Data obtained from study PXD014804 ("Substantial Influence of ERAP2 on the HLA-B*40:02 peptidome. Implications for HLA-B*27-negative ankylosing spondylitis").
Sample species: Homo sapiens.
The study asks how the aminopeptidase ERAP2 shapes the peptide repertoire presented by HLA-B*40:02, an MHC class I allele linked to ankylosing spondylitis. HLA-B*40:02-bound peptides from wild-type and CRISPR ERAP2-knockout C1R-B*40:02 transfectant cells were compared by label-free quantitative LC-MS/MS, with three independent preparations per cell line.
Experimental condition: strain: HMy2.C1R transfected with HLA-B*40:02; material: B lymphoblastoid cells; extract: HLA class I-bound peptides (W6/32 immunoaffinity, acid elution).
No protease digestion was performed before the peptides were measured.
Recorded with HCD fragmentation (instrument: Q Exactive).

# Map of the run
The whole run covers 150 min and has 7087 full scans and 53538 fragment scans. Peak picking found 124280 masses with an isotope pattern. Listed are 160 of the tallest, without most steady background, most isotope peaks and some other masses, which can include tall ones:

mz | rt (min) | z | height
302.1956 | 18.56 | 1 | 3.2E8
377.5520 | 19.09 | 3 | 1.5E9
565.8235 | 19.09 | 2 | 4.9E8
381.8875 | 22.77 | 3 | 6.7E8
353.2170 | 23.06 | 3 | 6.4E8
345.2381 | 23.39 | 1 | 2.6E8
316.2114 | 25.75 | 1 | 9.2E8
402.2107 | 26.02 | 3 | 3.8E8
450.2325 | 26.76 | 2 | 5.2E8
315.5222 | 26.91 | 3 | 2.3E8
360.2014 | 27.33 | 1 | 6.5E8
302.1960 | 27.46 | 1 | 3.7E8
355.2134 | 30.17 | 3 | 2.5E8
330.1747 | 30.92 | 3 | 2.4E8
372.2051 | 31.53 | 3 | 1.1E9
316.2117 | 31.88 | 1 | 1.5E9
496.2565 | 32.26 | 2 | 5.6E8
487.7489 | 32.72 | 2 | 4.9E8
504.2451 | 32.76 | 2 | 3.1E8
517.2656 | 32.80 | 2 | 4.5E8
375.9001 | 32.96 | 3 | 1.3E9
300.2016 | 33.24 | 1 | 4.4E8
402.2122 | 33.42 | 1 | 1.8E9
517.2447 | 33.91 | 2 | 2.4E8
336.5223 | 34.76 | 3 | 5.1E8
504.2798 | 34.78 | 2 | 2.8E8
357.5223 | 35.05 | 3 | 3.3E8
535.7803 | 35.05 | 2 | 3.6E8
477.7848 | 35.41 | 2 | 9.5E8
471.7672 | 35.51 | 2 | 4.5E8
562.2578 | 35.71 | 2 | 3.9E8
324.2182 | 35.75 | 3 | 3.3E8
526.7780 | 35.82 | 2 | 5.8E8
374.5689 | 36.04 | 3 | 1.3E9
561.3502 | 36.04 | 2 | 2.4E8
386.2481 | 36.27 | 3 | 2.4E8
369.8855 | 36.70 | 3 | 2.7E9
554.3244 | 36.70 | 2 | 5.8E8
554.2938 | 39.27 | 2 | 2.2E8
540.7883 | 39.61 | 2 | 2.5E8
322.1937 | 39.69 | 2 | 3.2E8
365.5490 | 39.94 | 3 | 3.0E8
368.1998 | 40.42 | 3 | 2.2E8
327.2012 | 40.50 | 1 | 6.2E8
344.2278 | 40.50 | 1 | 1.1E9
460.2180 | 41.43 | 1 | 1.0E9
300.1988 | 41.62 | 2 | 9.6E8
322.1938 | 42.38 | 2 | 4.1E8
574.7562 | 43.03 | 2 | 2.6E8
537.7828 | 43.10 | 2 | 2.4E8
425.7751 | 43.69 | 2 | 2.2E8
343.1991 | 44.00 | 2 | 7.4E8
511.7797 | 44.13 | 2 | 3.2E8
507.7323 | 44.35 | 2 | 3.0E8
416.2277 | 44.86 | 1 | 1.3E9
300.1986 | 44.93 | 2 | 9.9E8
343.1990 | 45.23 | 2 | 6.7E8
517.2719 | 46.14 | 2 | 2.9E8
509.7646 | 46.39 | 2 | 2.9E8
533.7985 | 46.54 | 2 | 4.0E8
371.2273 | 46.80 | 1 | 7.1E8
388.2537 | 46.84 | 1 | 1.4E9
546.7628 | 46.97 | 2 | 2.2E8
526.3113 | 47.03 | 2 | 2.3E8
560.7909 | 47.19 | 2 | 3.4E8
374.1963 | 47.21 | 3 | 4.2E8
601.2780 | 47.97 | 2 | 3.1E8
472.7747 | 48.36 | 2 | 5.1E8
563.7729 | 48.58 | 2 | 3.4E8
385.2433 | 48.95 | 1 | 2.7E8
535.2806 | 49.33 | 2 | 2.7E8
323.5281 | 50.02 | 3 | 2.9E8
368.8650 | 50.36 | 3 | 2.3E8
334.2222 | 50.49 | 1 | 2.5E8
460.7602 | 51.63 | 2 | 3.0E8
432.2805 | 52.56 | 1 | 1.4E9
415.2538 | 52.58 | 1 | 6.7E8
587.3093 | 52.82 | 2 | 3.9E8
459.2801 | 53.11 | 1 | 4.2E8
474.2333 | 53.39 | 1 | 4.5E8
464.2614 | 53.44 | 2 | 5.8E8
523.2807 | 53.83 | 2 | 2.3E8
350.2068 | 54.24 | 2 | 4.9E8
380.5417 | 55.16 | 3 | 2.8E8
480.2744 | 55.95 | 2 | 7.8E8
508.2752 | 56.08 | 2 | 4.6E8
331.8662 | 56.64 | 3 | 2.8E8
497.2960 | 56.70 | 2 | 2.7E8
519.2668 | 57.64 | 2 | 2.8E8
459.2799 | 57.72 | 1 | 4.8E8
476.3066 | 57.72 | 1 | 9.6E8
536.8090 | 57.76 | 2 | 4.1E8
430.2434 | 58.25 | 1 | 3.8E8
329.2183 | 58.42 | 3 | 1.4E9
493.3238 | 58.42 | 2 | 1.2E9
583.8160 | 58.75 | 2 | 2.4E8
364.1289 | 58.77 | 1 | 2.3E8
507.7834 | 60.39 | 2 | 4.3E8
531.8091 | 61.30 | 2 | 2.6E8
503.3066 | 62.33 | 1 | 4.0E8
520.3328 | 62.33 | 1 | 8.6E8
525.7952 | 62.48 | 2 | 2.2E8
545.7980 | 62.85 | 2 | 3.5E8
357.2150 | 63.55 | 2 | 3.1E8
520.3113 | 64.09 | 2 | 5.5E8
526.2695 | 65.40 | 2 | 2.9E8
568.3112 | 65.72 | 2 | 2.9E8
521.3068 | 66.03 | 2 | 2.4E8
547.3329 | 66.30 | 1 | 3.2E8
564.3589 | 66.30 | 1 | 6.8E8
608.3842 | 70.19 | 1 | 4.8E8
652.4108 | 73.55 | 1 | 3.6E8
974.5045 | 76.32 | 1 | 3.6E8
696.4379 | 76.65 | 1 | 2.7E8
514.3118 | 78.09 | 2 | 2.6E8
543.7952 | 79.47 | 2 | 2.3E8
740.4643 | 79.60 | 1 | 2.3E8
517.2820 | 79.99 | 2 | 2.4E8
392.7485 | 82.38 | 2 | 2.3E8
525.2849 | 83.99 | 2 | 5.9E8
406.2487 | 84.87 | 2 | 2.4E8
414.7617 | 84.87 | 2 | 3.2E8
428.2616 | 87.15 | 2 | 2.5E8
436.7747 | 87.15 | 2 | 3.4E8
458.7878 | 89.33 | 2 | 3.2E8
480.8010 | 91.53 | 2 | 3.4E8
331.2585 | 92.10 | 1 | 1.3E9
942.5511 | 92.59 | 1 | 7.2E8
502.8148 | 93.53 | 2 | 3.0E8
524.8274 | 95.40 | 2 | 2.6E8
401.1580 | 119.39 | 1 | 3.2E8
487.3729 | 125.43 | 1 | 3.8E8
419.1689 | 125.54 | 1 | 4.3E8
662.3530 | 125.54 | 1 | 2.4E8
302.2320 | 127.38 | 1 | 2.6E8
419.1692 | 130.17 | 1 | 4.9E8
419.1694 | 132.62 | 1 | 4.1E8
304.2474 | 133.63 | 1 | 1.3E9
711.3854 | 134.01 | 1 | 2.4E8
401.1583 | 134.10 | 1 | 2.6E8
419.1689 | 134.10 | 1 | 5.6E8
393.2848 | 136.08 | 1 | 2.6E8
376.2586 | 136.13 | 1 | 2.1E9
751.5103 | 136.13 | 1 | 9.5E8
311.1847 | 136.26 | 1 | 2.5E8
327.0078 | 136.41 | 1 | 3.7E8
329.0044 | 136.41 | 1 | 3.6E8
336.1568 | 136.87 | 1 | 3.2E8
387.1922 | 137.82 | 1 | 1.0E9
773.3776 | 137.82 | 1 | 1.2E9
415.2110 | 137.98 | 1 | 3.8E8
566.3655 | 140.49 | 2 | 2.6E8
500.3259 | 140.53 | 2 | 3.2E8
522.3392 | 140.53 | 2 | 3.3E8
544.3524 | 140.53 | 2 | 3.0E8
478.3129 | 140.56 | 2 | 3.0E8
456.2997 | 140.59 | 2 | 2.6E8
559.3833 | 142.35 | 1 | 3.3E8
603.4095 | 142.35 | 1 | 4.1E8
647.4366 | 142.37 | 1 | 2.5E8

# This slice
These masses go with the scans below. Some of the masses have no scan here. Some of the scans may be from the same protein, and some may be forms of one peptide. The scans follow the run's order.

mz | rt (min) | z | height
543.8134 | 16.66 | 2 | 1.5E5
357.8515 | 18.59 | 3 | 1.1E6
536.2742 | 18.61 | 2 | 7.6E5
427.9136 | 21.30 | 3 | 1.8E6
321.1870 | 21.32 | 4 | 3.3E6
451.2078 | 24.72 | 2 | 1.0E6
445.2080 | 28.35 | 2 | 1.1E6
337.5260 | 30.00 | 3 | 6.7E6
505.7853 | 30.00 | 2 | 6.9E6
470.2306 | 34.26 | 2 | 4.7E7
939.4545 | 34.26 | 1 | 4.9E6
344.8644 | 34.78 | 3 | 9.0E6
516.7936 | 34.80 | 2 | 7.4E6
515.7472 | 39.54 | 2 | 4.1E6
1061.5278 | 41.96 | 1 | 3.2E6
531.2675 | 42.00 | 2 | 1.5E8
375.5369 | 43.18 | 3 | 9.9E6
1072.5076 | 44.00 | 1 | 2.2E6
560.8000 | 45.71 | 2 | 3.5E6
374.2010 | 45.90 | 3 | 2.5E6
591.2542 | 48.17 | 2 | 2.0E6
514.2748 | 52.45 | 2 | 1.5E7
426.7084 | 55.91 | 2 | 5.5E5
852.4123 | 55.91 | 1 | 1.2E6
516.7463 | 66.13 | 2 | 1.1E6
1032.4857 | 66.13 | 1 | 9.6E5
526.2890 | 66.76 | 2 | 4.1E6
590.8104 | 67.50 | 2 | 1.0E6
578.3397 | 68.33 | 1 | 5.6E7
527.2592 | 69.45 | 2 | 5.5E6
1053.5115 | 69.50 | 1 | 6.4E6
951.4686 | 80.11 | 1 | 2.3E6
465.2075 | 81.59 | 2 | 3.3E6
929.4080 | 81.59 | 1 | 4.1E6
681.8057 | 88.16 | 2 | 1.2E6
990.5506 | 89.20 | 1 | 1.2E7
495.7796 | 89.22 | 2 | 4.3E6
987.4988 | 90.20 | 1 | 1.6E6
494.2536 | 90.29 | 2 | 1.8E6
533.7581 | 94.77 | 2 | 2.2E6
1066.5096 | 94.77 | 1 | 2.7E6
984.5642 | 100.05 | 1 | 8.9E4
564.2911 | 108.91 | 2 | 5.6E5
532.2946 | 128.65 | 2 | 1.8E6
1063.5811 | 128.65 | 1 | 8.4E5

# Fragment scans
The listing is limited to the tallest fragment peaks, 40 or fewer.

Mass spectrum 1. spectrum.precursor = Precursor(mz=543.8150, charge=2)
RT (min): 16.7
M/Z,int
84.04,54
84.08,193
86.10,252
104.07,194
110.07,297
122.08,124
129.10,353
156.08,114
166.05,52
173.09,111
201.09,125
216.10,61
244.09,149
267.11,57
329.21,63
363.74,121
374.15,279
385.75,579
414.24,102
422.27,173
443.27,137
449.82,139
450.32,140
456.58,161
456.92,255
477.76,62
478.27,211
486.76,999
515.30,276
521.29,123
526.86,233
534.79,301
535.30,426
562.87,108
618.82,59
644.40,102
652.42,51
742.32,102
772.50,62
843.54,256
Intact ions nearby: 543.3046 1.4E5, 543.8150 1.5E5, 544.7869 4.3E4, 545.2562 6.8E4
Interpretation: NEAKKREVL
Posterior probability: 85%
Alternatives: other (15%)
From: H(+)/Cl(-) exchange transporter 3 (CLCN3, P51790)
Fragment annotation: 644.40 = y5 | 772.50 = y6 | 843.54 = y7 | 422.27 = y7(2+) | 244.09 = b2 | 478.27 = b8(2+) | 216.10 = a2 | 535.30 = prec-NH3(2+) | 414.24 = int(KRE) | 84.04 = imm E-H2O | 84.08 = imm K-NH3 | 86.10 = imm L/I

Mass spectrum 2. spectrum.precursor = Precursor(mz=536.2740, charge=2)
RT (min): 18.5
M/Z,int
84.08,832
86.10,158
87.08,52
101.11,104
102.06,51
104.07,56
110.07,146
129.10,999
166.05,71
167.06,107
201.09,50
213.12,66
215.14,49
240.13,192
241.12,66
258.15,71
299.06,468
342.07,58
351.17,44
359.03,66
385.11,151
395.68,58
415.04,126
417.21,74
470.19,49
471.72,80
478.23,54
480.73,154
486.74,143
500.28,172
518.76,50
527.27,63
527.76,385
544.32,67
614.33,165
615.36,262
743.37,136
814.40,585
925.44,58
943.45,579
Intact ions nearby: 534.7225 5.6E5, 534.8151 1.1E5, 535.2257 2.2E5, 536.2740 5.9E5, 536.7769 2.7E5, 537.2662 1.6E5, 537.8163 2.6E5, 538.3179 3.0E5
Interpretation: KEAENPREV
Posterior probability: 99%
From: Splicing factor 3A subunit 1 (SF3A1, Q15459)
Fragment annotation: 500.28 = y4 | 614.33 = y5 | 743.37 = y6 | 814.40 = y7 | 943.45 = y8 | 258.15 = b2 | 925.44 = y8-H2O | 240.13 = b2-H2O | 241.12 = b2-NH3 | 101.11 = a1 | 527.27 = prec-H2O(2+) | 527.76 = prec-NH3(2+) | 84.08 = imm K-NH3 | 102.06 = imm E

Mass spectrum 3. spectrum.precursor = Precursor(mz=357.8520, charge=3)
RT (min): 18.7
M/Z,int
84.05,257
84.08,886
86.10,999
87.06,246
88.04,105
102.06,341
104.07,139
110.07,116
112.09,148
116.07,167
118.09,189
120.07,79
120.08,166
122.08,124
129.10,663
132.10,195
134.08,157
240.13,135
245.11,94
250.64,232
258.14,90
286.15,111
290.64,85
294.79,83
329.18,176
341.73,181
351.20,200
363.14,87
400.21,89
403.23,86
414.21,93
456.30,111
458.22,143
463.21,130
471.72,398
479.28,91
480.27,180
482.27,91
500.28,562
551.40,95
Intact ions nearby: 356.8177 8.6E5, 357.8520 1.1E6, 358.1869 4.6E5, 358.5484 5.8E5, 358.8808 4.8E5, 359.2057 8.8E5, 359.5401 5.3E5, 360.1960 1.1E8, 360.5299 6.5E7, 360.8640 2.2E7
Interpretation: KEAENPREV
Posterior probability: 99%
From: Splicing factor 3A subunit 1 (SF3A1, Q15459)
Fragment annotation: 118.09 = y1 | 403.23 = y3 | 500.28 = y4 | 250.64 = y4(2+) | 258.14 = b2 | 329.18 = b3 | 458.22 = b4 | 482.27 = y4-H2O | 240.13 = b2-H2O | 84.05 = imm E-H2O | 84.08 = imm K-NH3 | 87.06 = imm N | 102.06 = imm E | 112.09 = imm R-NH3

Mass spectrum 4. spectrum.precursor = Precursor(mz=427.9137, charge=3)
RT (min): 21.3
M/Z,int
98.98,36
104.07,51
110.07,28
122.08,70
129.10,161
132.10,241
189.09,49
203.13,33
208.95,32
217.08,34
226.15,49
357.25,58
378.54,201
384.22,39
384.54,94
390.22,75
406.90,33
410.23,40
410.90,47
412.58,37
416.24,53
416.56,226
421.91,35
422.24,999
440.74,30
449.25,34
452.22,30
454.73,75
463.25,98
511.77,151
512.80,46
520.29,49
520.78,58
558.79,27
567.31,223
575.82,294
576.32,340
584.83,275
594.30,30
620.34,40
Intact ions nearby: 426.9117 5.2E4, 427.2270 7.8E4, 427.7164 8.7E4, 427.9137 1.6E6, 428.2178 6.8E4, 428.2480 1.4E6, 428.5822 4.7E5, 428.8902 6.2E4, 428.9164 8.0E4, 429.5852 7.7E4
Interpretation: KERPEREPKL
Posterior probability: 90%
From: SH3 domain-containing kinase-binding protein 1 (SH3KBP1, Q96B97)
Fragment annotation: 132.10 = y1 | 357.25 = y3 | 512.80 = y8(2+) | 463.25 = b7(2+) | 511.77 = b8(2+) | 575.82 = b9(2+) | 454.73 = b7-NH3(2+) | 567.31 = b9-NH3(2+) | 421.91 = prec-H2O(3+) | 422.24 = prec-NH3(3+) | 226.15 = int(PK)

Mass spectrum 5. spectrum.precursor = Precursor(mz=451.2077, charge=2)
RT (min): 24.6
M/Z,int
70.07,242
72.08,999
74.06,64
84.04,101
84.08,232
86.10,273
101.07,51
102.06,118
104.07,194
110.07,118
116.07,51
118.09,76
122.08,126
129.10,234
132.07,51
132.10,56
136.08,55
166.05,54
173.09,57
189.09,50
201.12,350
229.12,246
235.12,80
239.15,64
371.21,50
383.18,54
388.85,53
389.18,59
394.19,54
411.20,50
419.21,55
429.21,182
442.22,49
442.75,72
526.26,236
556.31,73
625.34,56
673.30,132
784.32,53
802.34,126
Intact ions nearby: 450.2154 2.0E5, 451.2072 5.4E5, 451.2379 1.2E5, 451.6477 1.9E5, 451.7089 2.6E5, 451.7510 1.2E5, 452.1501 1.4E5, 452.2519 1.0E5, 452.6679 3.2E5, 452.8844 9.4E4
Interpretation: VEM(+15.99)PHSSV
Posterior probability: 99%
From: Zinc finger protein 148 (ZNF148, Q9UQR1)
Fragment annotation: 118.09 = y1 | 429.21 = y4 | 526.26 = y5 | 673.30 = y6 | 802.34 = y7 | 229.12 = b2 | 784.32 = b7 | 411.20 = y4-H2O | 201.12 = a2 | 419.21 = prec-CH4SO(2+) | 235.12 = int(PH) | 70.07 = imm P | 72.08 = imm V | 84.04 = imm E-H2O | 102.06 = imm E | 110.07 = imm H

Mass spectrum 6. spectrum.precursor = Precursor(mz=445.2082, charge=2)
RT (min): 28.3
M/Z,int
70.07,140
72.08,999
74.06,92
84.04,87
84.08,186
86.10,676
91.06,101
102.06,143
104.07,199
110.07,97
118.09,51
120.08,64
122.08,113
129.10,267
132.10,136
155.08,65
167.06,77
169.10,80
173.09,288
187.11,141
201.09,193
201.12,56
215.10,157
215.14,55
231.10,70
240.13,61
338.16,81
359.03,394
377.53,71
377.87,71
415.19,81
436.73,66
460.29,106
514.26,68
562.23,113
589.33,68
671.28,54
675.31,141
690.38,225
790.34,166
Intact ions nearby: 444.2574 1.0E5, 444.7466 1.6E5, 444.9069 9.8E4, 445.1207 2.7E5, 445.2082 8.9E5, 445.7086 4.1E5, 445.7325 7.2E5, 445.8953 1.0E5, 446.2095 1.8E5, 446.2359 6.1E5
Interpretation: VDIM(+15.99)SHAT
Posterior probability: 99%
From: Bifunctional phosphoribosylaminoimidazole carboxylase/phosphoribosylaminoimidazole succinocarboxamide synthetase (PAICS, P22234)
Fragment annotation: 415.19 = y4 | 562.23 = y5 | 675.31 = y6 | 338.16 = y6(2+) | 790.34 = y7 | 215.10 = b2 | 102.06 = y1-H2O | 173.09 = y2-H2O | 187.11 = a2 | 72.08 = imm V | 74.06 = imm T | 86.10 = imm L/I | 110.07 = imm H

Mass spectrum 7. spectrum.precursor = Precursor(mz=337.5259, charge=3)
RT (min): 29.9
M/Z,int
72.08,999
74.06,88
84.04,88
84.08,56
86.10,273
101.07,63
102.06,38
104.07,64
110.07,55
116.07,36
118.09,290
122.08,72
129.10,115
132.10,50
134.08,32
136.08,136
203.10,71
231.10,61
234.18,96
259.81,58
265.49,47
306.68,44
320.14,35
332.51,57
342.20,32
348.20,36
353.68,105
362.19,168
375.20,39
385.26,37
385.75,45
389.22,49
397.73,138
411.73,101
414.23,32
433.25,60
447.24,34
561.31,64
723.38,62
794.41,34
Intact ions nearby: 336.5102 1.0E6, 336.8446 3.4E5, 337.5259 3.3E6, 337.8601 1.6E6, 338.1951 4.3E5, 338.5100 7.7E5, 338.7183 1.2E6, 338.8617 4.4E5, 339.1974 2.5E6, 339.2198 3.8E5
Interpretation: TEKHVQVAV
Posterior probability: 98%
From: S-phase kinase-associated protein 2 (SKP2, Q13309)
Fragment annotation: 118.09 = y1 | 231.10 = b2 | 723.38 = b6 | 362.19 = b6(2+) | 411.73 = b7(2+) | 447.24 = b8(2+) | 353.68 = b6-NH3(2+) | 74.06 = a1 | 203.10 = a2 | 72.08 = imm V | 84.04 = imm E-H2O | 84.08 = imm K-NH3 | 101.07 = imm Q | 102.06 = imm E | 110.07 = imm H

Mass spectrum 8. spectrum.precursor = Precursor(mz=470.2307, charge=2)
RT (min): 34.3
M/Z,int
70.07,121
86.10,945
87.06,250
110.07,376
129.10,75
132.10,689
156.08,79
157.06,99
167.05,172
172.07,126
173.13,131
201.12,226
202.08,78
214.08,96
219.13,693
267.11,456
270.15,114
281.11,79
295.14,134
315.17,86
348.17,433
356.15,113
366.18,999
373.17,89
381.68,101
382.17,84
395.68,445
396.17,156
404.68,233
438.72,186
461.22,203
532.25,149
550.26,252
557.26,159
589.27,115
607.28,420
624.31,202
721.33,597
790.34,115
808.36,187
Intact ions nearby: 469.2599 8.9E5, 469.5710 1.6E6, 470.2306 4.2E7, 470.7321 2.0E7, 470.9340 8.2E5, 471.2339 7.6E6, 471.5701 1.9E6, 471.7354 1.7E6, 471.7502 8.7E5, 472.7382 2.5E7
Interpretation: HEVPSGNSL
Posterior probability: 99%
From: SH3 domain-containing kinase-binding protein 1 (SH3KBP1, Q96B97)
Fragment annotation: 132.10 = y1 | 219.13 = y2 | 267.11 = b2 | 366.18 = b3 | 550.26 = b5 | 607.28 = b6 | 721.33 = b7 | 808.36 = b8 | 404.68 = b8(2+) | 201.12 = y2-H2O | 315.17 = y3-H2O | 557.26 = y6-NH3 | 348.17 = b3-H2O | 532.25 = b5-H2O | 589.27 = b6-H2O | 295.14 = b6-H2O(2+) | 790.34 = b8-H2O | 395.68 = b8-H2O(2+) | 461.22 = prec-H2O(2+) | 172.07 = int(GN) | 202.08 = int(NS) | 356.15 = int(PSGN) | 70.07 = imm P | 86.10 = imm L/I | 87.06 = imm N | 110.07 = imm H

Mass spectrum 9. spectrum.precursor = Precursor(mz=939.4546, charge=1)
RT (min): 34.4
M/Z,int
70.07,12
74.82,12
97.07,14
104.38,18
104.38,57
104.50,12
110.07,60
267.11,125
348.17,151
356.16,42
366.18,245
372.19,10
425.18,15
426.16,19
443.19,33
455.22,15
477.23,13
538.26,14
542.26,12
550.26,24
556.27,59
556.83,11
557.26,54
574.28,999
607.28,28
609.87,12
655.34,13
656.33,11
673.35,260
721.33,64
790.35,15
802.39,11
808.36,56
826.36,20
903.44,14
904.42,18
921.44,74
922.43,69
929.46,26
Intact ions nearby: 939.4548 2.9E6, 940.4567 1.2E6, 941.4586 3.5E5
The same neutral mass as scan 8, at another charge and at about the same time. Shared peaks include that scan's b2, b3, b5, b6, b7 and b8.
Interpretation: HEVPSGNSL
Posterior probability: 99%
From: SH3 domain-containing kinase-binding protein 1 (SH3KBP1, Q96B97)
Fragment annotation: 477.23 = y5 | 574.28 = y6 | 673.35 = y7 | 802.39 = y8 | 267.11 = b2 | 366.18 = b3 | 550.26 = b5 | 607.28 = b6 | 721.33 = b7 | 808.36 = b8 | 372.19 = y4-H2O | 556.27 = y6-H2O | 557.26 = y6-NH3 | 655.34 = y7-H2O | 656.33 = y7-NH3 | 790.35 = b8-H2O | 921.44 = prec-H2O | 922.43 = prec-NH3 | 356.16 = int(PSGN) | 443.19 = int(PSGNS) | 70.07 = imm P | 110.07 = imm H

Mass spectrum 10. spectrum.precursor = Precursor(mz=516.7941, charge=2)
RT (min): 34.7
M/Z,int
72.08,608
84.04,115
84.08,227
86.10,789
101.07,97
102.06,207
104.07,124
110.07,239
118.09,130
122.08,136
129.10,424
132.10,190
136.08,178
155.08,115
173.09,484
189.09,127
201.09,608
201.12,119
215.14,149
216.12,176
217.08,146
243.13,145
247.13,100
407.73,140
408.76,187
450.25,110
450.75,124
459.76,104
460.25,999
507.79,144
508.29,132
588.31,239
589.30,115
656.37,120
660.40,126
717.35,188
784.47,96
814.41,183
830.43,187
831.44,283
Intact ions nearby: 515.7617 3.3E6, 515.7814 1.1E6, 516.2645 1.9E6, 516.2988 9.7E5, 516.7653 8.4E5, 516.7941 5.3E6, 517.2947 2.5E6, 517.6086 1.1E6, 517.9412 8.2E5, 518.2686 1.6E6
Interpretation: SERALTRSL
Posterior probability: 98%
From: A-kinase anchor protein 13 (AKAP13, Q12802)
Fragment annotation: 132.10 = y1 | 660.40 = y6 | 408.76 = y7(2+) | 217.08 = b2 | 407.73 = b7(2+) | 201.12 = y2-H2O | 189.09 = a2 | 507.79 = prec-H2O(2+) | 508.29 = prec-NH3(2+) | 84.04 = imm E-H2O | 86.10 = imm L/I | 102.06 = imm E

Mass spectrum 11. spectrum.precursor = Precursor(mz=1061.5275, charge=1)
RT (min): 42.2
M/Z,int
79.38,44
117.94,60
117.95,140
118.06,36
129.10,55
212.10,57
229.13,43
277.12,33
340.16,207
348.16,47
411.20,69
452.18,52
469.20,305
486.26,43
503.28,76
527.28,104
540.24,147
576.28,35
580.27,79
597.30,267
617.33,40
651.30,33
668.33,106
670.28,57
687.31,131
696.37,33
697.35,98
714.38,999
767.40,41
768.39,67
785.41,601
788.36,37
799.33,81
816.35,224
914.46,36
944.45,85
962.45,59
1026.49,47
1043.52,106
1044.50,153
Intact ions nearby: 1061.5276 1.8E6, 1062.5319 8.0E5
Interpretation: FEAPNQEKV
Posterior probability: 99%
From: Proliferating cell nuclear antigen (PCNA, P12004)
Fragment annotation: 503.28 = y4 | 617.33 = y5 | 714.38 = y6 | 785.41 = y7 | 914.46 = y8 | 277.12 = b2 | 348.16 = b3 | 687.31 = b6 | 816.35 = b7 | 944.45 = b8 | 486.26 = y4-NH3 | 696.37 = y6-H2O | 697.35 = y6-NH3 | 767.40 = y7-H2O | 768.39 = y7-NH3 | 670.28 = b6-NH3 | 799.33 = b7-NH3 | 788.36 = a7 | 1043.52 = prec-H2O | 1044.50 = prec-NH3 | 212.10 = int(PN) | 340.16 = int(PNQ) | 411.20 = int(APNQ) | 469.20 = int(PNQE) | 597.30 = int(PNQEK)

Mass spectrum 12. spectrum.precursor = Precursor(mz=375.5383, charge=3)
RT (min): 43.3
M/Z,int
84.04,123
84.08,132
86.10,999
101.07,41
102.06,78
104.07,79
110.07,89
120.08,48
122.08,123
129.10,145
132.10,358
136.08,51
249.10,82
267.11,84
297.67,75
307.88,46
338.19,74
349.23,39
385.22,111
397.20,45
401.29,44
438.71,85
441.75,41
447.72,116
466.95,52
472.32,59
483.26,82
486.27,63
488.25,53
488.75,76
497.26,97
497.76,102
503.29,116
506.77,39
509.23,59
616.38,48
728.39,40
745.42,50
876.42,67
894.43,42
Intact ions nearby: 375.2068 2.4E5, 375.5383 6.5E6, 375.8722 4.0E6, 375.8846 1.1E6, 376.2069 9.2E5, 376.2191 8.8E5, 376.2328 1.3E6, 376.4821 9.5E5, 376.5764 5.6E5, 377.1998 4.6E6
Interpretation: LEHELQSRL
Posterior probability: 90%
From: Autophagy-related protein 9A (ATG9A, Q7Z3C6)
Fragment annotation: 132.10 = y1 | 503.29 = y4 | 616.38 = y5 | 745.42 = y6 | 441.75 = y7(2+) | 509.23 = b4 | 497.26 = b8(2+) | 486.27 = y4-NH3 | 728.39 = y6-NH3 | 488.25 = b8-H2O(2+) | 488.75 = b8-NH3(2+) | 249.10 = int(EH-H2O) | 267.11 = int(EH) | 84.04 = imm E-H2O | 86.10 = imm L/I | 101.07 = imm Q | 102.06 = imm E | 110.07 = imm H | 497.76 = b8(2+) M+1

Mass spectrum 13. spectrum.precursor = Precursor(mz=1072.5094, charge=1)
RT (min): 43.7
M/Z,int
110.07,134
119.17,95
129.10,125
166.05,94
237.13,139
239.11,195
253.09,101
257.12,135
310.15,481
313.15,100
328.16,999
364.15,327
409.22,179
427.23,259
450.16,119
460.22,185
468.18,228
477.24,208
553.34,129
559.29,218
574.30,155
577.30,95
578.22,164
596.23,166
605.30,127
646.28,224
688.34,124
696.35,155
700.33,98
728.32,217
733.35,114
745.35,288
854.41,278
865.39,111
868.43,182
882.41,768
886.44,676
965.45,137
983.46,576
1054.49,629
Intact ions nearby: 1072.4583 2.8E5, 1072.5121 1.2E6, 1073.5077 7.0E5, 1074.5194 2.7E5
Interpretation: GEPTNFVHTA
Posterior probability: 99%
From: CDC42 small effector protein 2 (CDC42SE2, Q9NRR3)
Fragment annotation: 328.16 = y3 | 427.23 = y4 | 574.30 = y5 | 688.34 = y6 | 886.44 = y8 | 646.28 = b6 | 745.35 = b7 | 882.41 = b8 | 983.46 = b9 | 310.15 = y3-H2O | 409.22 = y4-H2O | 868.43 = y8-H2O | 728.32 = b7-NH3 | 865.39 = b8-NH3 | 965.45 = b9-H2O | 854.41 = a8 | 1054.49 = prec-H2O | 237.13 = int(VH) | 239.11 = int(HT) | 313.15 = int(PTN) | 460.22 = int(PTNF) | 559.29 = int(PTNFV) | 696.35 = int(PTNFVH) | 110.07 = imm H

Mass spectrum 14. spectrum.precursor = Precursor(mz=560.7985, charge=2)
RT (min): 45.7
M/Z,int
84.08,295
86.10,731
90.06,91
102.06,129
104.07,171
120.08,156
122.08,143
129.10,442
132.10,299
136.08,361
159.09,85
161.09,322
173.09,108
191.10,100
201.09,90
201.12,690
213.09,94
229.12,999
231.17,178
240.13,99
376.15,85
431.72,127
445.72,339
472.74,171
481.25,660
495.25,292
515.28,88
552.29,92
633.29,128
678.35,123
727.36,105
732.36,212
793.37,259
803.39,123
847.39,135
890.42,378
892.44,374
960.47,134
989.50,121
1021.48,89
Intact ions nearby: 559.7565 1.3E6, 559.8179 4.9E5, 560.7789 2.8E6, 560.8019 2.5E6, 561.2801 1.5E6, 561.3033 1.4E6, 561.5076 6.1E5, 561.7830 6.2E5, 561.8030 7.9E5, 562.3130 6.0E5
Interpretation: KEKEPDYVL
Posterior probability: 99%
From: Double-stranded RNA-binding protein Staufen homolog 2 (STAU2, Q9NUL3)
Fragment annotation: 132.10 = y1 | 231.17 = y2 | 515.28 = b4 | 727.36 = b6 | 890.42 = b7 | 445.72 = b7(2+) | 989.50 = b8 | 495.25 = b8(2+) | 240.13 = b2-H2O | 552.29 = prec-NH3(2+) | 376.15 = int(PDY) | 84.08 = imm K-NH3 | 86.10 = imm L/I | 102.06 = imm E | 136.08 = imm Y
Looks chimeric with: VEVDM(+15.99)EKIAA [z=2] - 90.06 = y1 | 161.09 = y2 | 229.12 = b2 | 678.35 = y6 | 793.37 = y7 | 847.39 = b7 | 892.44 = y8 | 960.47 = b8 | 1021.48 = y9

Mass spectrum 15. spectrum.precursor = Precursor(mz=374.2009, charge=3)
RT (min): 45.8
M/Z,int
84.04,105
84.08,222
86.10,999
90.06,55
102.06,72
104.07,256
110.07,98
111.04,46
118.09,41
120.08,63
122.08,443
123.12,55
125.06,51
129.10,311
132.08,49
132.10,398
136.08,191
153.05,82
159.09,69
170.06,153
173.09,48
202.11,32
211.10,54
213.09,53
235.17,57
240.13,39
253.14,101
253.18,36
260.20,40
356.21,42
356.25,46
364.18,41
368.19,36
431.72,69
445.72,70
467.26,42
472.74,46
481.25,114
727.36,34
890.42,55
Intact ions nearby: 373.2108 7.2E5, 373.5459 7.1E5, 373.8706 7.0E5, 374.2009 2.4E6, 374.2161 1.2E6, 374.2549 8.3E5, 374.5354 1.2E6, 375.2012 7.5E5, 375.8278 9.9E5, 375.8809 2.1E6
Same neutral mass as scan 14, in a different charge state and at about the same time. Recurring here: that scan's b6, b7, b7(2+) and y1.
Interpretation: KEKEPDYVL
Posterior probability: 90%
From: Double-stranded RNA-binding protein Staufen homolog 2 (STAU2, Q9NUL3)
Fragment annotation: 132.10 = y1 | 727.36 = b6 | 364.18 = b6(2+) | 890.42 = b7 | 445.72 = b7(2+) | 240.13 = b2-H2O | 84.04 = imm E-H2O | 84.08 = imm K-NH3 | 86.10 = imm L/I | 102.06 = imm E | 136.08 = imm Y

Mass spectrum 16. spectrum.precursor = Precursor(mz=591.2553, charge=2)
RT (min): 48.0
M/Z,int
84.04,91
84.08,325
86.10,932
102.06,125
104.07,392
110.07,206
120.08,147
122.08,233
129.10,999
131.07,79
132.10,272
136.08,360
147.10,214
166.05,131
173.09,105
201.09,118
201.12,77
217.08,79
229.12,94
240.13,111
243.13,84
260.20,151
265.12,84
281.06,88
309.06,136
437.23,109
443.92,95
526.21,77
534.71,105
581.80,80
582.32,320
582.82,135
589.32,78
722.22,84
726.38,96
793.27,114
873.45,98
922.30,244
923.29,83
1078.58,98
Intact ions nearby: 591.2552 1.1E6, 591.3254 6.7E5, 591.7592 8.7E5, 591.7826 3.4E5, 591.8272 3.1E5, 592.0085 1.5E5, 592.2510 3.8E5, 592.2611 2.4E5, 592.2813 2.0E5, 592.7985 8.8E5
Interpretation: no peptide assigned

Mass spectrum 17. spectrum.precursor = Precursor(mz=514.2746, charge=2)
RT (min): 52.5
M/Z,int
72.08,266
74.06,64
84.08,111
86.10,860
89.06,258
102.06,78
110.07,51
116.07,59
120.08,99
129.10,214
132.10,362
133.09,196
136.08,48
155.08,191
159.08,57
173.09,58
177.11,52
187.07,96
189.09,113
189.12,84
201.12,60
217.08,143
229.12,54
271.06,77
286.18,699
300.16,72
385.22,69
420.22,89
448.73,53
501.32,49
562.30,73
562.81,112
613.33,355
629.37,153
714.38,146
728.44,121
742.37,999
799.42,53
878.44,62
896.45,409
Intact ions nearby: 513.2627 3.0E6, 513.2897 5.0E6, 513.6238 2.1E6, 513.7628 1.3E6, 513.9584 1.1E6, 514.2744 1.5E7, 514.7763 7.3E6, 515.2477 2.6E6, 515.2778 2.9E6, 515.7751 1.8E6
Interpretation: VERIDEPGL
Posterior probability: 98%
From: Xaa-Pro dipeptidase (PEPD, P12955)
Fragment annotation: 132.10 = y1 | 189.12 = y2 | 286.18 = y3 | 229.12 = b2 | 385.22 = b3 | 613.33 = b5 | 742.37 = b6 | 420.22 = b7(2+) | 896.45 = b8 | 448.73 = b8(2+) | 878.44 = b8-H2O | 201.12 = a2 | 714.38 = a6 | 155.08 = int(PG) | 72.08 = imm V | 86.10 = imm L/I | 102.06 = imm E

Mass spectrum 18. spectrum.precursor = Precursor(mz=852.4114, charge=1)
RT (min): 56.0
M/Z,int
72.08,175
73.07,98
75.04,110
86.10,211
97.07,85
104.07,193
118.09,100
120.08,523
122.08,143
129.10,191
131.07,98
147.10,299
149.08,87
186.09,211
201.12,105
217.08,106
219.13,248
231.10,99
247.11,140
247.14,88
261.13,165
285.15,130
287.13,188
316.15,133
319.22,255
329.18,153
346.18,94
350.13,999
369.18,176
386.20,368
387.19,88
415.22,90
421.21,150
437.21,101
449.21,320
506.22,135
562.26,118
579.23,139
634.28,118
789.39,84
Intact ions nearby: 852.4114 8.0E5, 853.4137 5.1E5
Interpretation: SDFVGQTV
Posterior probability: 99%
From: Cyclin-G-associated kinase (GAK, O14976)
Fragment annotation: 118.09 = y1 | 219.13 = y2 | 350.13 = b3 | 449.21 = b4 | 506.22 = b5 | 634.28 = b6 | 201.12 = y2-H2O | 329.18 = y3-H2O | 386.20 = y4-H2O | 387.19 = y4-NH3 | 421.21 = a4 | 186.09 = int(GQ) | 247.14 = int(FV) | 285.15 = int(VGQ) | 287.13 = int(GQT) | 72.08 = imm V | 120.08 = imm F

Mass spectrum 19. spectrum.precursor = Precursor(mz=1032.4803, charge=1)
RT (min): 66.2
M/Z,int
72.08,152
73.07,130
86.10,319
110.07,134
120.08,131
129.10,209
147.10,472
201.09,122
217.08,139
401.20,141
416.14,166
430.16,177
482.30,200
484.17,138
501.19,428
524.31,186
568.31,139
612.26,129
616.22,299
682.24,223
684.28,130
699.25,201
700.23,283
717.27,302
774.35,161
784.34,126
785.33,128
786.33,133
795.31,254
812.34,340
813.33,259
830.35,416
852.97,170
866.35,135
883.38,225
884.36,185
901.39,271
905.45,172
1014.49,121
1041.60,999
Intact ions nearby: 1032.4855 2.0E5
Interpretation: AEDNADTLAL
Posterior probability: 95%
From: Proliferating cell nuclear antigen (PCNA, P12004)
Fragment annotation: 201.09 = b2 | 430.16 = b4 | 501.19 = b5 | 616.22 = b6 | 717.27 = b7 | 830.35 = b8 | 901.39 = b9 | 484.17 = b5-NH3 | 699.25 = b7-H2O | 700.23 = b7-NH3 | 812.34 = b8-H2O | 813.33 = b8-NH3 | 883.38 = b9-H2O | 884.36 = b9-NH3 | 217.08 = int(DT) | 401.20 = int(ADTL) | 416.14 = int(DNAD) | 86.10 = imm L/I

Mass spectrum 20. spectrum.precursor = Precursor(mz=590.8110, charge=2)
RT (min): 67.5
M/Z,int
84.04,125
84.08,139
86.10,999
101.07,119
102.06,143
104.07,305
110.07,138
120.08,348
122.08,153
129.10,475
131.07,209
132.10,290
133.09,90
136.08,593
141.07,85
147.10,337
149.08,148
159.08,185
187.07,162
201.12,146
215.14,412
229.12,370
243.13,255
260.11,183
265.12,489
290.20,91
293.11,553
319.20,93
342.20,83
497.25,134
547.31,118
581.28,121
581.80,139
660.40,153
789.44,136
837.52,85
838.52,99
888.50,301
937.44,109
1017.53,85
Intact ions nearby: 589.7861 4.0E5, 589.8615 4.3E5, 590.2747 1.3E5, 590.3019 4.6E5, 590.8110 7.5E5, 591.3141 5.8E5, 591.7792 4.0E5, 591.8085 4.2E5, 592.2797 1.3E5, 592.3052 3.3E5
Interpretation: YEVEILDAKT
Posterior probability: 99%
From: Very-long-chain enoyl-CoA reductase (TECR, Q9NZ01)
Fragment annotation: 319.20 = y3 | 547.31 = y5 | 660.40 = y6 | 789.44 = y7 | 888.50 = y8 | 293.11 = b2 | 102.06 = y1-H2O | 265.12 = a2 | 159.08 = int(DA-CO) | 187.07 = int(DA) | 201.12 = int(EV-CO) | 215.14 = int(EI-CO) | 229.12 = int(EV) | 243.13 = int(EI) | 342.20 = int(VEI) | 84.04 = imm E-H2O | 84.08 = imm K-NH3 | 86.10 = imm L/I | 136.08 = imm Y

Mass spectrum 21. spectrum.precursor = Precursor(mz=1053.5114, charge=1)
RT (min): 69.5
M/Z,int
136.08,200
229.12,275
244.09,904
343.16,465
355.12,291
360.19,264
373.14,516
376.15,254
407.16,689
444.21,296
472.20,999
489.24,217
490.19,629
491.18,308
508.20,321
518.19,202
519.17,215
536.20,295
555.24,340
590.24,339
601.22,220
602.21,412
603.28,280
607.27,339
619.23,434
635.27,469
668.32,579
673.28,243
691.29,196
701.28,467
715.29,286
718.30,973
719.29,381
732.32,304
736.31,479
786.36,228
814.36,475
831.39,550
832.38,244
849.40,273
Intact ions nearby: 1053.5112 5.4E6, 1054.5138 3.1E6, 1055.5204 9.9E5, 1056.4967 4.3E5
Interpretation: VENEYTISV
Posterior probability: 99%
From: Phosphoinositide 3-kinase adapter protein 1 (PIK3AP1, Q6ZUJ8)
Fragment annotation: 229.12 = b2 | 343.16 = b3 | 472.20 = b4 | 635.27 = b5 | 736.31 = b6 | 849.40 = b7 | 718.30 = b6-H2O | 719.29 = b6-NH3 | 831.39 = b7-H2O | 832.38 = b7-NH3 | 444.21 = a4 | 607.27 = a5 | 355.12 = int(ENE-H2O) | 373.14 = int(ENE) | 407.16 = int(NEY) | 508.20 = int(NEYT) | 536.20 = int(ENEY) | 136.08 = imm Y

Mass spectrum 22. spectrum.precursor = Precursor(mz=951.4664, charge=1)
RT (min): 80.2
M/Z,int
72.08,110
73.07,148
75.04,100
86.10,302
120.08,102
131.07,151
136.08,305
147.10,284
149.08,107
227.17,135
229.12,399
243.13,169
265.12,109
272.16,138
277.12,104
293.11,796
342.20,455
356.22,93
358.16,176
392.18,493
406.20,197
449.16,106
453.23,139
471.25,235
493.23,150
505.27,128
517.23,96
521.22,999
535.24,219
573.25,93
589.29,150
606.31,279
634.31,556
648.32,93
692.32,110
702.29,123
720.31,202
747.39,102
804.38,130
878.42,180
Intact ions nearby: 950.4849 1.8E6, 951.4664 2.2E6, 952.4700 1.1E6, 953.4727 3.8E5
Interpretation: YEVEILDA
Posterior probability: 98%
From: Very-long-chain enoyl-CoA reductase (TECR, Q9NZ01)
Fragment annotation: 293.11 = b2 | 392.18 = b3 | 521.22 = b4 | 634.31 = b5 | 747.39 = b6 | 265.12 = a2 | 493.23 = a4 | 606.31 = a5 | 227.17 = int(IL) | 229.12 = int(EV) | 243.13 = int(EI) | 342.20 = int(VEI) | 356.22 = int(EIL) | 358.16 = int(EVE) | 471.25 = int(EVEI) | 72.08 = imm V | 86.10 = imm L/I | 136.08 = imm Y

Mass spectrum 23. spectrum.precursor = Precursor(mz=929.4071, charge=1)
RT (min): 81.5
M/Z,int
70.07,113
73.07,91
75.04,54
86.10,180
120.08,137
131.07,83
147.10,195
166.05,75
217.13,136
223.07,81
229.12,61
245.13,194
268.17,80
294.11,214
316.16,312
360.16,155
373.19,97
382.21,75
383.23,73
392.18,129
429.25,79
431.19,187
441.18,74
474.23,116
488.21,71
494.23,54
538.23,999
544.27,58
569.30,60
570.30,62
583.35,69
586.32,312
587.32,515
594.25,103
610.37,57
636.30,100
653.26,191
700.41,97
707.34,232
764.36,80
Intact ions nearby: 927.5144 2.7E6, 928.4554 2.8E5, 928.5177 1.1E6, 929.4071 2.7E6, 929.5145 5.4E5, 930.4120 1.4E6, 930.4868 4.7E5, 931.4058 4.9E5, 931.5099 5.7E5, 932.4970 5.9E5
Interpretation: IYDPFAGM(+15.99)
Posterior probability: 99%
From: Phosphoinositide 3-kinase adapter protein 1 (PIK3AP1, Q6ZUJ8)
Fragment annotation: 166.05 = y1 | 223.07 = y2 | 294.11 = y3 | 441.18 = y4 | 538.23 = y5 | 653.26 = y6 | 392.18 = b3 | 636.30 = b5 | 707.34 = b6 | 764.36 = b7 | 474.23 = y5-CH4SO | 217.13 = int(PF-CO) | 245.13 = int(PF) | 316.16 = int(PFA) | 360.16 = int(DPF) | 373.19 = int(PFAG) | 431.19 = int(DPFA) | 70.07 = imm P | 86.10 = imm L/I | 120.08 = imm F

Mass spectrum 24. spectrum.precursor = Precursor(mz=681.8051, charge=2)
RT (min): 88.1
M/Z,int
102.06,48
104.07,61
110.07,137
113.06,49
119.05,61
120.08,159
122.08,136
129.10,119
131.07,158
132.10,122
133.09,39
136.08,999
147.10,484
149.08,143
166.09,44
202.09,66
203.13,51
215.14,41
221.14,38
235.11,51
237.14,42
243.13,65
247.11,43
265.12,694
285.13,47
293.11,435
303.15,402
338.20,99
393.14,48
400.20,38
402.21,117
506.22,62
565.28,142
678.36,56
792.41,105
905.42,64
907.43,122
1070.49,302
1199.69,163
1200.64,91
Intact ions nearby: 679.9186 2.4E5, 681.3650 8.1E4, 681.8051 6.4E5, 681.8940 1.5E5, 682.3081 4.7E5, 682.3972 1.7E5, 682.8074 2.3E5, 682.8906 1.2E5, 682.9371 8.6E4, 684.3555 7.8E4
Interpretation: YEYDNLYVHF
Posterior probability: 99%
From: Tectonic-like complex member MKS1 (MKS1, Q9NXB0)
Fragment annotation: 166.09 = y1 | 303.15 = y2 | 402.21 = y3 | 565.28 = y4 | 678.36 = y5 | 792.41 = y6 | 907.43 = y7 | 1070.49 = y8 | 293.11 = b2 | 285.13 = y2-H2O | 265.12 = a2 | 237.14 = int(VH) | 393.14 = int(YDN) | 400.20 = int(YVH) | 506.22 = int(YDNL) | 102.06 = imm E | 110.07 = imm H | 120.08 = imm F | 136.08 = imm Y

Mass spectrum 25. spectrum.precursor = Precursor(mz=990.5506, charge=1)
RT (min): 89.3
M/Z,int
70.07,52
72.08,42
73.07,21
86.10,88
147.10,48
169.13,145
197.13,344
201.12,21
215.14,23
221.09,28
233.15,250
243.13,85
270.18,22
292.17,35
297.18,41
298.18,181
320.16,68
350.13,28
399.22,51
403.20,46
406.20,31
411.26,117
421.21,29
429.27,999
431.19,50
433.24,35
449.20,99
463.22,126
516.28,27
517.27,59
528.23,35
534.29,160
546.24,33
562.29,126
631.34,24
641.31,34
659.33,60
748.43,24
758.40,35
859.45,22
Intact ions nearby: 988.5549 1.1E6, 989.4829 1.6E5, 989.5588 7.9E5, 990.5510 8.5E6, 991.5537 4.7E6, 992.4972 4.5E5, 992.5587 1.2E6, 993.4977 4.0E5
Interpretation: LEYGVPVTL
Posterior probability: 99%
From: 6-phosphogluconate dehydrogenase, decarboxylating (PGD, P52209)
Fragment annotation: 233.15 = y2 | 429.27 = y4 | 748.43 = y7 | 243.13 = b2 | 406.20 = b3 | 463.22 = b4 | 562.29 = b5 | 659.33 = b6 | 758.40 = b7 | 859.45 = b8 | 411.26 = y4-H2O | 215.14 = a2 | 534.29 = a5 | 631.34 = a6 | 169.13 = int(VP-CO) | 197.13 = int(VP) | 201.12 = int(VT) | 221.09 = int(YG) | 298.18 = int(PVT) | 320.16 = int(YGV) | 350.13 = int(EYG) | 449.20 = int(EYGV) | 70.07 = imm P | 72.08 = imm V | 86.10 = imm L/I

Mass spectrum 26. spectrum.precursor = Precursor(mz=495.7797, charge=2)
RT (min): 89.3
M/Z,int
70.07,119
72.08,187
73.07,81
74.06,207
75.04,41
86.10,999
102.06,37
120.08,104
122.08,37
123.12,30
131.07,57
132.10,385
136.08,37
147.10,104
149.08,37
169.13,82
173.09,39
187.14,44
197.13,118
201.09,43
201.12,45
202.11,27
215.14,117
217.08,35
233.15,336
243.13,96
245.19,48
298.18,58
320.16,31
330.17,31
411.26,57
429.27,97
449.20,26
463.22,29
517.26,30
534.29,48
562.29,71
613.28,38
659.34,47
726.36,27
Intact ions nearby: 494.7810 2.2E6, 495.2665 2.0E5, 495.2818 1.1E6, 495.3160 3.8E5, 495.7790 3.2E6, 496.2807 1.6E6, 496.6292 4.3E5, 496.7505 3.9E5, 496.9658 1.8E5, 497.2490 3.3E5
The same neutral mass as scan 25, in a different charge state and at about the same time. Recurring here: scan 25's b2, b4, b5, b6, y2 and y4.
Interpretation: LEYGVPVTL
Posterior probability: 99%
From: 6-phosphogluconate dehydrogenase, decarboxylating (PGD, P52209)
Fragment annotation: 132.10 = y1 | 233.15 = y2 | 429.27 = y4 | 243.13 = b2 | 463.22 = b4 | 562.29 = b5 | 659.34 = b6 | 411.26 = y4-H2O | 215.14 = a2 | 534.29 = a5 | 169.13 = int(VP-CO) | 197.13 = int(VP) | 201.12 = int(VT) | 298.18 = int(PVT) | 320.16 = int(YGV) | 449.20 = int(EYGV) | 70.07 = imm P | 72.08 = imm V | 74.06 = imm T | 86.10 = imm L/I | 102.06 = imm E | 136.08 = imm Y

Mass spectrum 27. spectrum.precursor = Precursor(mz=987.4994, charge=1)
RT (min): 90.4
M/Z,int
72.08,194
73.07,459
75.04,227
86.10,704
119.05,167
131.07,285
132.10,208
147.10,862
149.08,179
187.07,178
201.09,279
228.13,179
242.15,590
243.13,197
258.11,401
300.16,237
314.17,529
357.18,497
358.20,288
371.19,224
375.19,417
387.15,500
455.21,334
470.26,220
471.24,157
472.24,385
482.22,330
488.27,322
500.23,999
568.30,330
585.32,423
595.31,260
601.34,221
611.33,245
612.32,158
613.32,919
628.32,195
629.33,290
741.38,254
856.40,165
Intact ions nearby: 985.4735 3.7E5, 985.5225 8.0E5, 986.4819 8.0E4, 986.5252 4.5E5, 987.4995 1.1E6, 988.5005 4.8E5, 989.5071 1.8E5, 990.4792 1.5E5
Interpretation: GEAELLQDL
Posterior probability: 98%
From: Dual adapter for phosphotyrosine and 3-phosphotyrosine and 3-phosphoinositide (DAPP1, Q9UN19)
Fragment annotation: 132.10 = y1 | 375.19 = y3 | 488.27 = y4 | 187.07 = b2 | 258.11 = b3 | 387.15 = b4 | 500.23 = b5 | 613.32 = b6 | 741.38 = b7 | 856.40 = b8 | 357.18 = y3-H2O | 470.26 = y4-H2O | 482.22 = b5-H2O | 595.31 = b6-H2O | 472.24 = a5 | 585.32 = a6 | 201.09 = int(EA) | 242.15 = int(LQ) | 243.13 = int(EL) | 314.17 = int(AEL) | 86.10 = imm L/I

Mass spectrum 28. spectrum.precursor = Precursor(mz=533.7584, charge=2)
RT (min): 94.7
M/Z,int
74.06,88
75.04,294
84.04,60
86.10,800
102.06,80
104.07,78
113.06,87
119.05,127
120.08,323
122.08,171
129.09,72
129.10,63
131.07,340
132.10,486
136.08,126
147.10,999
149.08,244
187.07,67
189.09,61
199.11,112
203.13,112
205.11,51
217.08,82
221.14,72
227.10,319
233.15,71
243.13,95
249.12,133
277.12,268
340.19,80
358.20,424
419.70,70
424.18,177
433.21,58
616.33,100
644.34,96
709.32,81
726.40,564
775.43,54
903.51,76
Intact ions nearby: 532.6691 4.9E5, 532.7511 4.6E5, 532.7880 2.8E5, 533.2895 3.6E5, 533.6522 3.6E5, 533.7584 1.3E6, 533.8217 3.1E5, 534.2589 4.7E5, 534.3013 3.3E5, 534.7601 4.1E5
Interpretation: FEFVGEPEL
Posterior probability: 98%
From: Oxidized purine nucleoside triphosphate hydrolase (NUDT1, P36639)
Fragment annotation: 132.10 = y1 | 358.20 = y3 | 277.12 = b2 | 424.18 = b3 | 709.32 = b6 | 243.13 = y2-H2O | 340.19 = y3-H2O | 249.12 = a2 | 433.21 = int(EFVG) | 84.04 = imm E-H2O | 86.10 = imm L/I | 102.06 = imm E | 120.08 = imm F

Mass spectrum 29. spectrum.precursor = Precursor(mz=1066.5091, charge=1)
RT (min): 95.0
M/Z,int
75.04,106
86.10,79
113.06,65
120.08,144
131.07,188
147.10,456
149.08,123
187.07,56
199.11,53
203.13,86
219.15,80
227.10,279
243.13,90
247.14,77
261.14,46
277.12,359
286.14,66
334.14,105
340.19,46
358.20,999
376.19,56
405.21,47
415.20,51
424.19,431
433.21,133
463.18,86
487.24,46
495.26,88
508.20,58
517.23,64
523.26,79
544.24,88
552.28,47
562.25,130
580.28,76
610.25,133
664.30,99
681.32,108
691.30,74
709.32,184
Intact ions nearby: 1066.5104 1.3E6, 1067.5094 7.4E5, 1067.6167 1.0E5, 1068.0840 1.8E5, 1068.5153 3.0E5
The same neutral mass as scan 28, in a different charge state and at about the same time. Shared peaks include scan 28's b2, b3, b6 and y3.
Interpretation: FEFVGEPEL
Posterior probability: 99%
From: Oxidized purine nucleoside triphosphate hydrolase (NUDT1, P36639)
Fragment annotation: 261.14 = y2 | 358.20 = y3 | 487.24 = y4 | 277.12 = b2 | 424.19 = b3 | 523.26 = b4 | 580.28 = b5 | 709.32 = b6 | 243.13 = y2-H2O | 340.19 = y3-H2O | 691.30 = b6-H2O | 495.26 = a4 | 552.28 = a5 | 681.32 = a6 | 187.07 = int(GE) | 199.11 = int(EP-CO) | 219.15 = int(FV-CO) | 227.10 = int(EP) | 247.14 = int(FV) | 286.14 = int(VGE) | 376.19 = int(EFV) | 433.21 = int(EFVG) | 86.10 = imm L/I | 120.08 = imm F

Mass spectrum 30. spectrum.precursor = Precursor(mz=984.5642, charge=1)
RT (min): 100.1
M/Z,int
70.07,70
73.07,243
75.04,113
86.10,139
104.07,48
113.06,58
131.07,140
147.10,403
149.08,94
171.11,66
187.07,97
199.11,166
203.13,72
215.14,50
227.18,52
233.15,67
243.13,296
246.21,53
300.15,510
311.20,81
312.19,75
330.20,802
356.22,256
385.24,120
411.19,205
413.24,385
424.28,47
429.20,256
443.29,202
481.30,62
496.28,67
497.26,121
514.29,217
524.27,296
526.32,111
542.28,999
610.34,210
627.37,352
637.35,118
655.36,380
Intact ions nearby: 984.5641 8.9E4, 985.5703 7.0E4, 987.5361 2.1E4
Interpretation: LELGEIPTL
Posterior probability: 99%
From: S-phase kinase-associated protein 2 (SKP2, Q13309)
Fragment annotation: 233.15 = y2 | 330.20 = y3 | 443.29 = y4 | 243.13 = b2 | 356.22 = b3 | 413.24 = b4 | 542.28 = b5 | 655.36 = b6 | 312.19 = y3-H2O | 524.27 = b5-H2O | 637.35 = b6-H2O | 215.14 = a2 | 385.24 = a4 | 514.29 = a5 | 627.37 = a6 | 171.11 = int(LG) | 187.07 = int(GE) | 199.11 = int(PT) | 300.15 = int(ELG) | 429.20 = int(ELGE) | 70.07 = imm P | 86.10 = imm L/I

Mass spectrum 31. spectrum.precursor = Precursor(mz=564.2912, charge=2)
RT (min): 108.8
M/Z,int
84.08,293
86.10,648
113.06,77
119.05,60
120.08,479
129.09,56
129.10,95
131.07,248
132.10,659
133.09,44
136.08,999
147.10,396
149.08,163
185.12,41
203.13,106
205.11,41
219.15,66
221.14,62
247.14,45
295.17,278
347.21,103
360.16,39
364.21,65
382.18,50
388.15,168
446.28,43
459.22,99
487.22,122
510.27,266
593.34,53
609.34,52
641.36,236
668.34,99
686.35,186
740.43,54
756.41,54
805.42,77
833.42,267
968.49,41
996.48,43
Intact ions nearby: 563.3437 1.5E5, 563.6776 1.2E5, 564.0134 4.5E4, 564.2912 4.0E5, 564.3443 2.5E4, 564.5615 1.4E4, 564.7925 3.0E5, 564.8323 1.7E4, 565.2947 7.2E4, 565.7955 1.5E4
Interpretation: (-17.03)-QEFVKAFYL
Posterior probability: 99%
From: 26S proteasome non-ATPase regulatory subunit 7 (PSMD7, P51665)
Fragment annotation: 132.10 = y1 | 295.17 = y2 | 641.36 = y5 | 740.43 = y6 | 388.15 = b3 | 487.22 = b4 | 686.35 = b6 | 833.42 = b7 | 996.48 = b8 | 668.34 = b6-H2O | 360.16 = a3 | 459.22 = a4 | 805.42 = a7 | 968.49 = a8 | 219.15 = int(FV-CO) | 247.14 = int(FV) | 347.21 = int(KAF) | 382.18 = int(AFY) | 446.28 = int(FVKA) | 510.27 = int(KAFY) | 84.08 = imm K-NH3 | 86.10 = imm L/I | 120.08 = imm F | 136.08 = imm Y

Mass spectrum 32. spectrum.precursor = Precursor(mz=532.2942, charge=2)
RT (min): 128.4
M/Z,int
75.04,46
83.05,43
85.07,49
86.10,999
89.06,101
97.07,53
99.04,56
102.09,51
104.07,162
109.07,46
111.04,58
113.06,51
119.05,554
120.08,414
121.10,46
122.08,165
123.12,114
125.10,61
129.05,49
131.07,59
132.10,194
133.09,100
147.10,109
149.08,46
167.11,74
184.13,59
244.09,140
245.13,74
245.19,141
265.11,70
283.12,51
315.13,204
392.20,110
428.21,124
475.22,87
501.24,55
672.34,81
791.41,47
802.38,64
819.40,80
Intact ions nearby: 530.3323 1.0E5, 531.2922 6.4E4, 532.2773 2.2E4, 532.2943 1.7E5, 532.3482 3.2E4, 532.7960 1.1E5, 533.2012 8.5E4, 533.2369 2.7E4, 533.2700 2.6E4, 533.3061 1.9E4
Interpretation: NEALPFFLL
Posterior probability: 99%
From: 3-hydroxy-3-methylglutaryl-coenzyme A reductase (HMGCR, P04035)
Fragment annotation: 132.10 = y1 | 245.19 = y2 | 244.09 = b2 | 315.13 = b3 | 428.21 = b4 | 672.34 = b6 | 819.40 = b7 | 802.38 = b7-NH3 | 791.41 = a7 | 245.13 = int(PF) | 392.20 = int(PFF) | 86.10 = imm L/I | 120.08 = imm F

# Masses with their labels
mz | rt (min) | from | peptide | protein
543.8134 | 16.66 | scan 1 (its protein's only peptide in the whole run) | NEAKKREVL | CLCN3 (rests on one peptide)
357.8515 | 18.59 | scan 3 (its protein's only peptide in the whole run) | KEAENPREV | SF3A1 (rests on one peptide)
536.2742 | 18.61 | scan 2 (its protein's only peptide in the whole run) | KEAENPREV | SF3A1 (rests on one peptide)
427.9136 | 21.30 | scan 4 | KERPEREPKL | SH3KBP1
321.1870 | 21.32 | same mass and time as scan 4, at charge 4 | KERPEREPKL | SH3KBP1
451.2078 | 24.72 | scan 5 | VEM(+15.99)PHSSV | ZNF148
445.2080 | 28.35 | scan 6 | VDIM(+15.99)SHAT | PAICS
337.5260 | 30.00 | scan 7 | TEKHVQVAV | SKP2
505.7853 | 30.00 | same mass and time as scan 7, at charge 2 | TEKHVQVAV | SKP2
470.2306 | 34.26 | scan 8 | HEVPSGNSL | SH3KBP1
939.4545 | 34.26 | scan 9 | HEVPSGNSL | SH3KBP1
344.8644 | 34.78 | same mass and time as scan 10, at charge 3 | SERALTRSL | AKAP13
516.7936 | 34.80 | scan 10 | SERALTRSL | AKAP13
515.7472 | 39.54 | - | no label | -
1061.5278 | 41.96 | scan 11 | FEAPNQEKV | PCNA
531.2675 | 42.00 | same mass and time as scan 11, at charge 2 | FEAPNQEKV | PCNA
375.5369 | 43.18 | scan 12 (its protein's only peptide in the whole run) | LEHELQSRL | ATG9A (rests on one peptide)
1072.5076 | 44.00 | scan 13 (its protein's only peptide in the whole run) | GEPTNFVHTA | CDC42SE2 (rests on one peptide)
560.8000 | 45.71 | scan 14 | KEKEPDYVL | STAU2
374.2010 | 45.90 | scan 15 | KEKEPDYVL | STAU2
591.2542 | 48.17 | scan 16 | no label | -
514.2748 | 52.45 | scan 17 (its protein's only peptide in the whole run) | VERIDEPGL | PEPD (rests on one peptide)
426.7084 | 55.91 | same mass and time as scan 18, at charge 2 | SDFVGQTV | GAK
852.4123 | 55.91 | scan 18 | SDFVGQTV | GAK
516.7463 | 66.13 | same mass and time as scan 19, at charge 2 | AEDNADTLAL | PCNA
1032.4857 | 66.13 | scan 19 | AEDNADTLAL | PCNA
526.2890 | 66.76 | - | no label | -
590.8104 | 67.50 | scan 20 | YEVEILDAKT | TECR
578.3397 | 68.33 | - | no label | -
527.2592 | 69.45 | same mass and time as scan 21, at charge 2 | VENEYTISV | PIK3AP1
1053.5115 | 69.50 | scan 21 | VENEYTISV | PIK3AP1
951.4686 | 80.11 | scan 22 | YEVEILDA | TECR
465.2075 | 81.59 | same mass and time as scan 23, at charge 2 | IYDPFAGM(+15.99) | PIK3AP1
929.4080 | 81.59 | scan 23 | IYDPFAGM(+15.99) | PIK3AP1
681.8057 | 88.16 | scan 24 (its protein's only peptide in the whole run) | YEYDNLYVHF | MKS1 (rests on one peptide)
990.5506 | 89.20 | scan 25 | LEYGVPVTL | PGD
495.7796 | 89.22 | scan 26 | LEYGVPVTL | PGD
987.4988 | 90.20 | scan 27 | GEAELLQDL | DAPP1
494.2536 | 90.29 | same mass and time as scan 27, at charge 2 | GEAELLQDL | DAPP1
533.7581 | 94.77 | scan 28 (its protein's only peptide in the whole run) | FEFVGEPEL | NUDT1 (rests on one peptide)
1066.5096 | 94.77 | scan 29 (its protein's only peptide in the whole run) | FEFVGEPEL | NUDT1 (rests on one peptide)
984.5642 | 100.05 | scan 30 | LELGEIPTL | SKP2
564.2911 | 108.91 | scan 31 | (-17.03)-QEFVKAFYL | PSMD7
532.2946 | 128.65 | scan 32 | NEALPFFLL | HMGCR
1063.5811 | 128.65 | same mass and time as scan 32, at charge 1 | NEALPFFLL | HMGCR

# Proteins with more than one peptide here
- Scans 4, 8 and 9: 2 peptides of SH3 domain-containing kinase-binding protein 1 (SH3KBP1, Q96B97). These scans cover residues 75-83 and 379-388 of its 665 residues.
- Scans 7 and 30: 2 peptides of S-phase kinase-associated protein 2 (SKP2, Q13309). These scans cover residues 270-278 and 354-362 of its 424 residues.
- Scans 11 and 19: 2 peptides of Proliferating cell nuclear antigen (PCNA, P12004). These scans cover residues 92-101 and 103-111 of its 261 residues.
- Scans 20 and 22: 2 peptides of Very-long-chain enoyl-CoA reductase (TECR, Q9NZ01). These scans cover residues 4-13 of its 308 residues.
- Scans 21 and 23: 2 peptides of Phosphoinositide 3-kinase adapter protein 1 (PIK3AP1, Q6ZUJ8). These scans cover residues 226-234 and 593-600 of its 805 residues.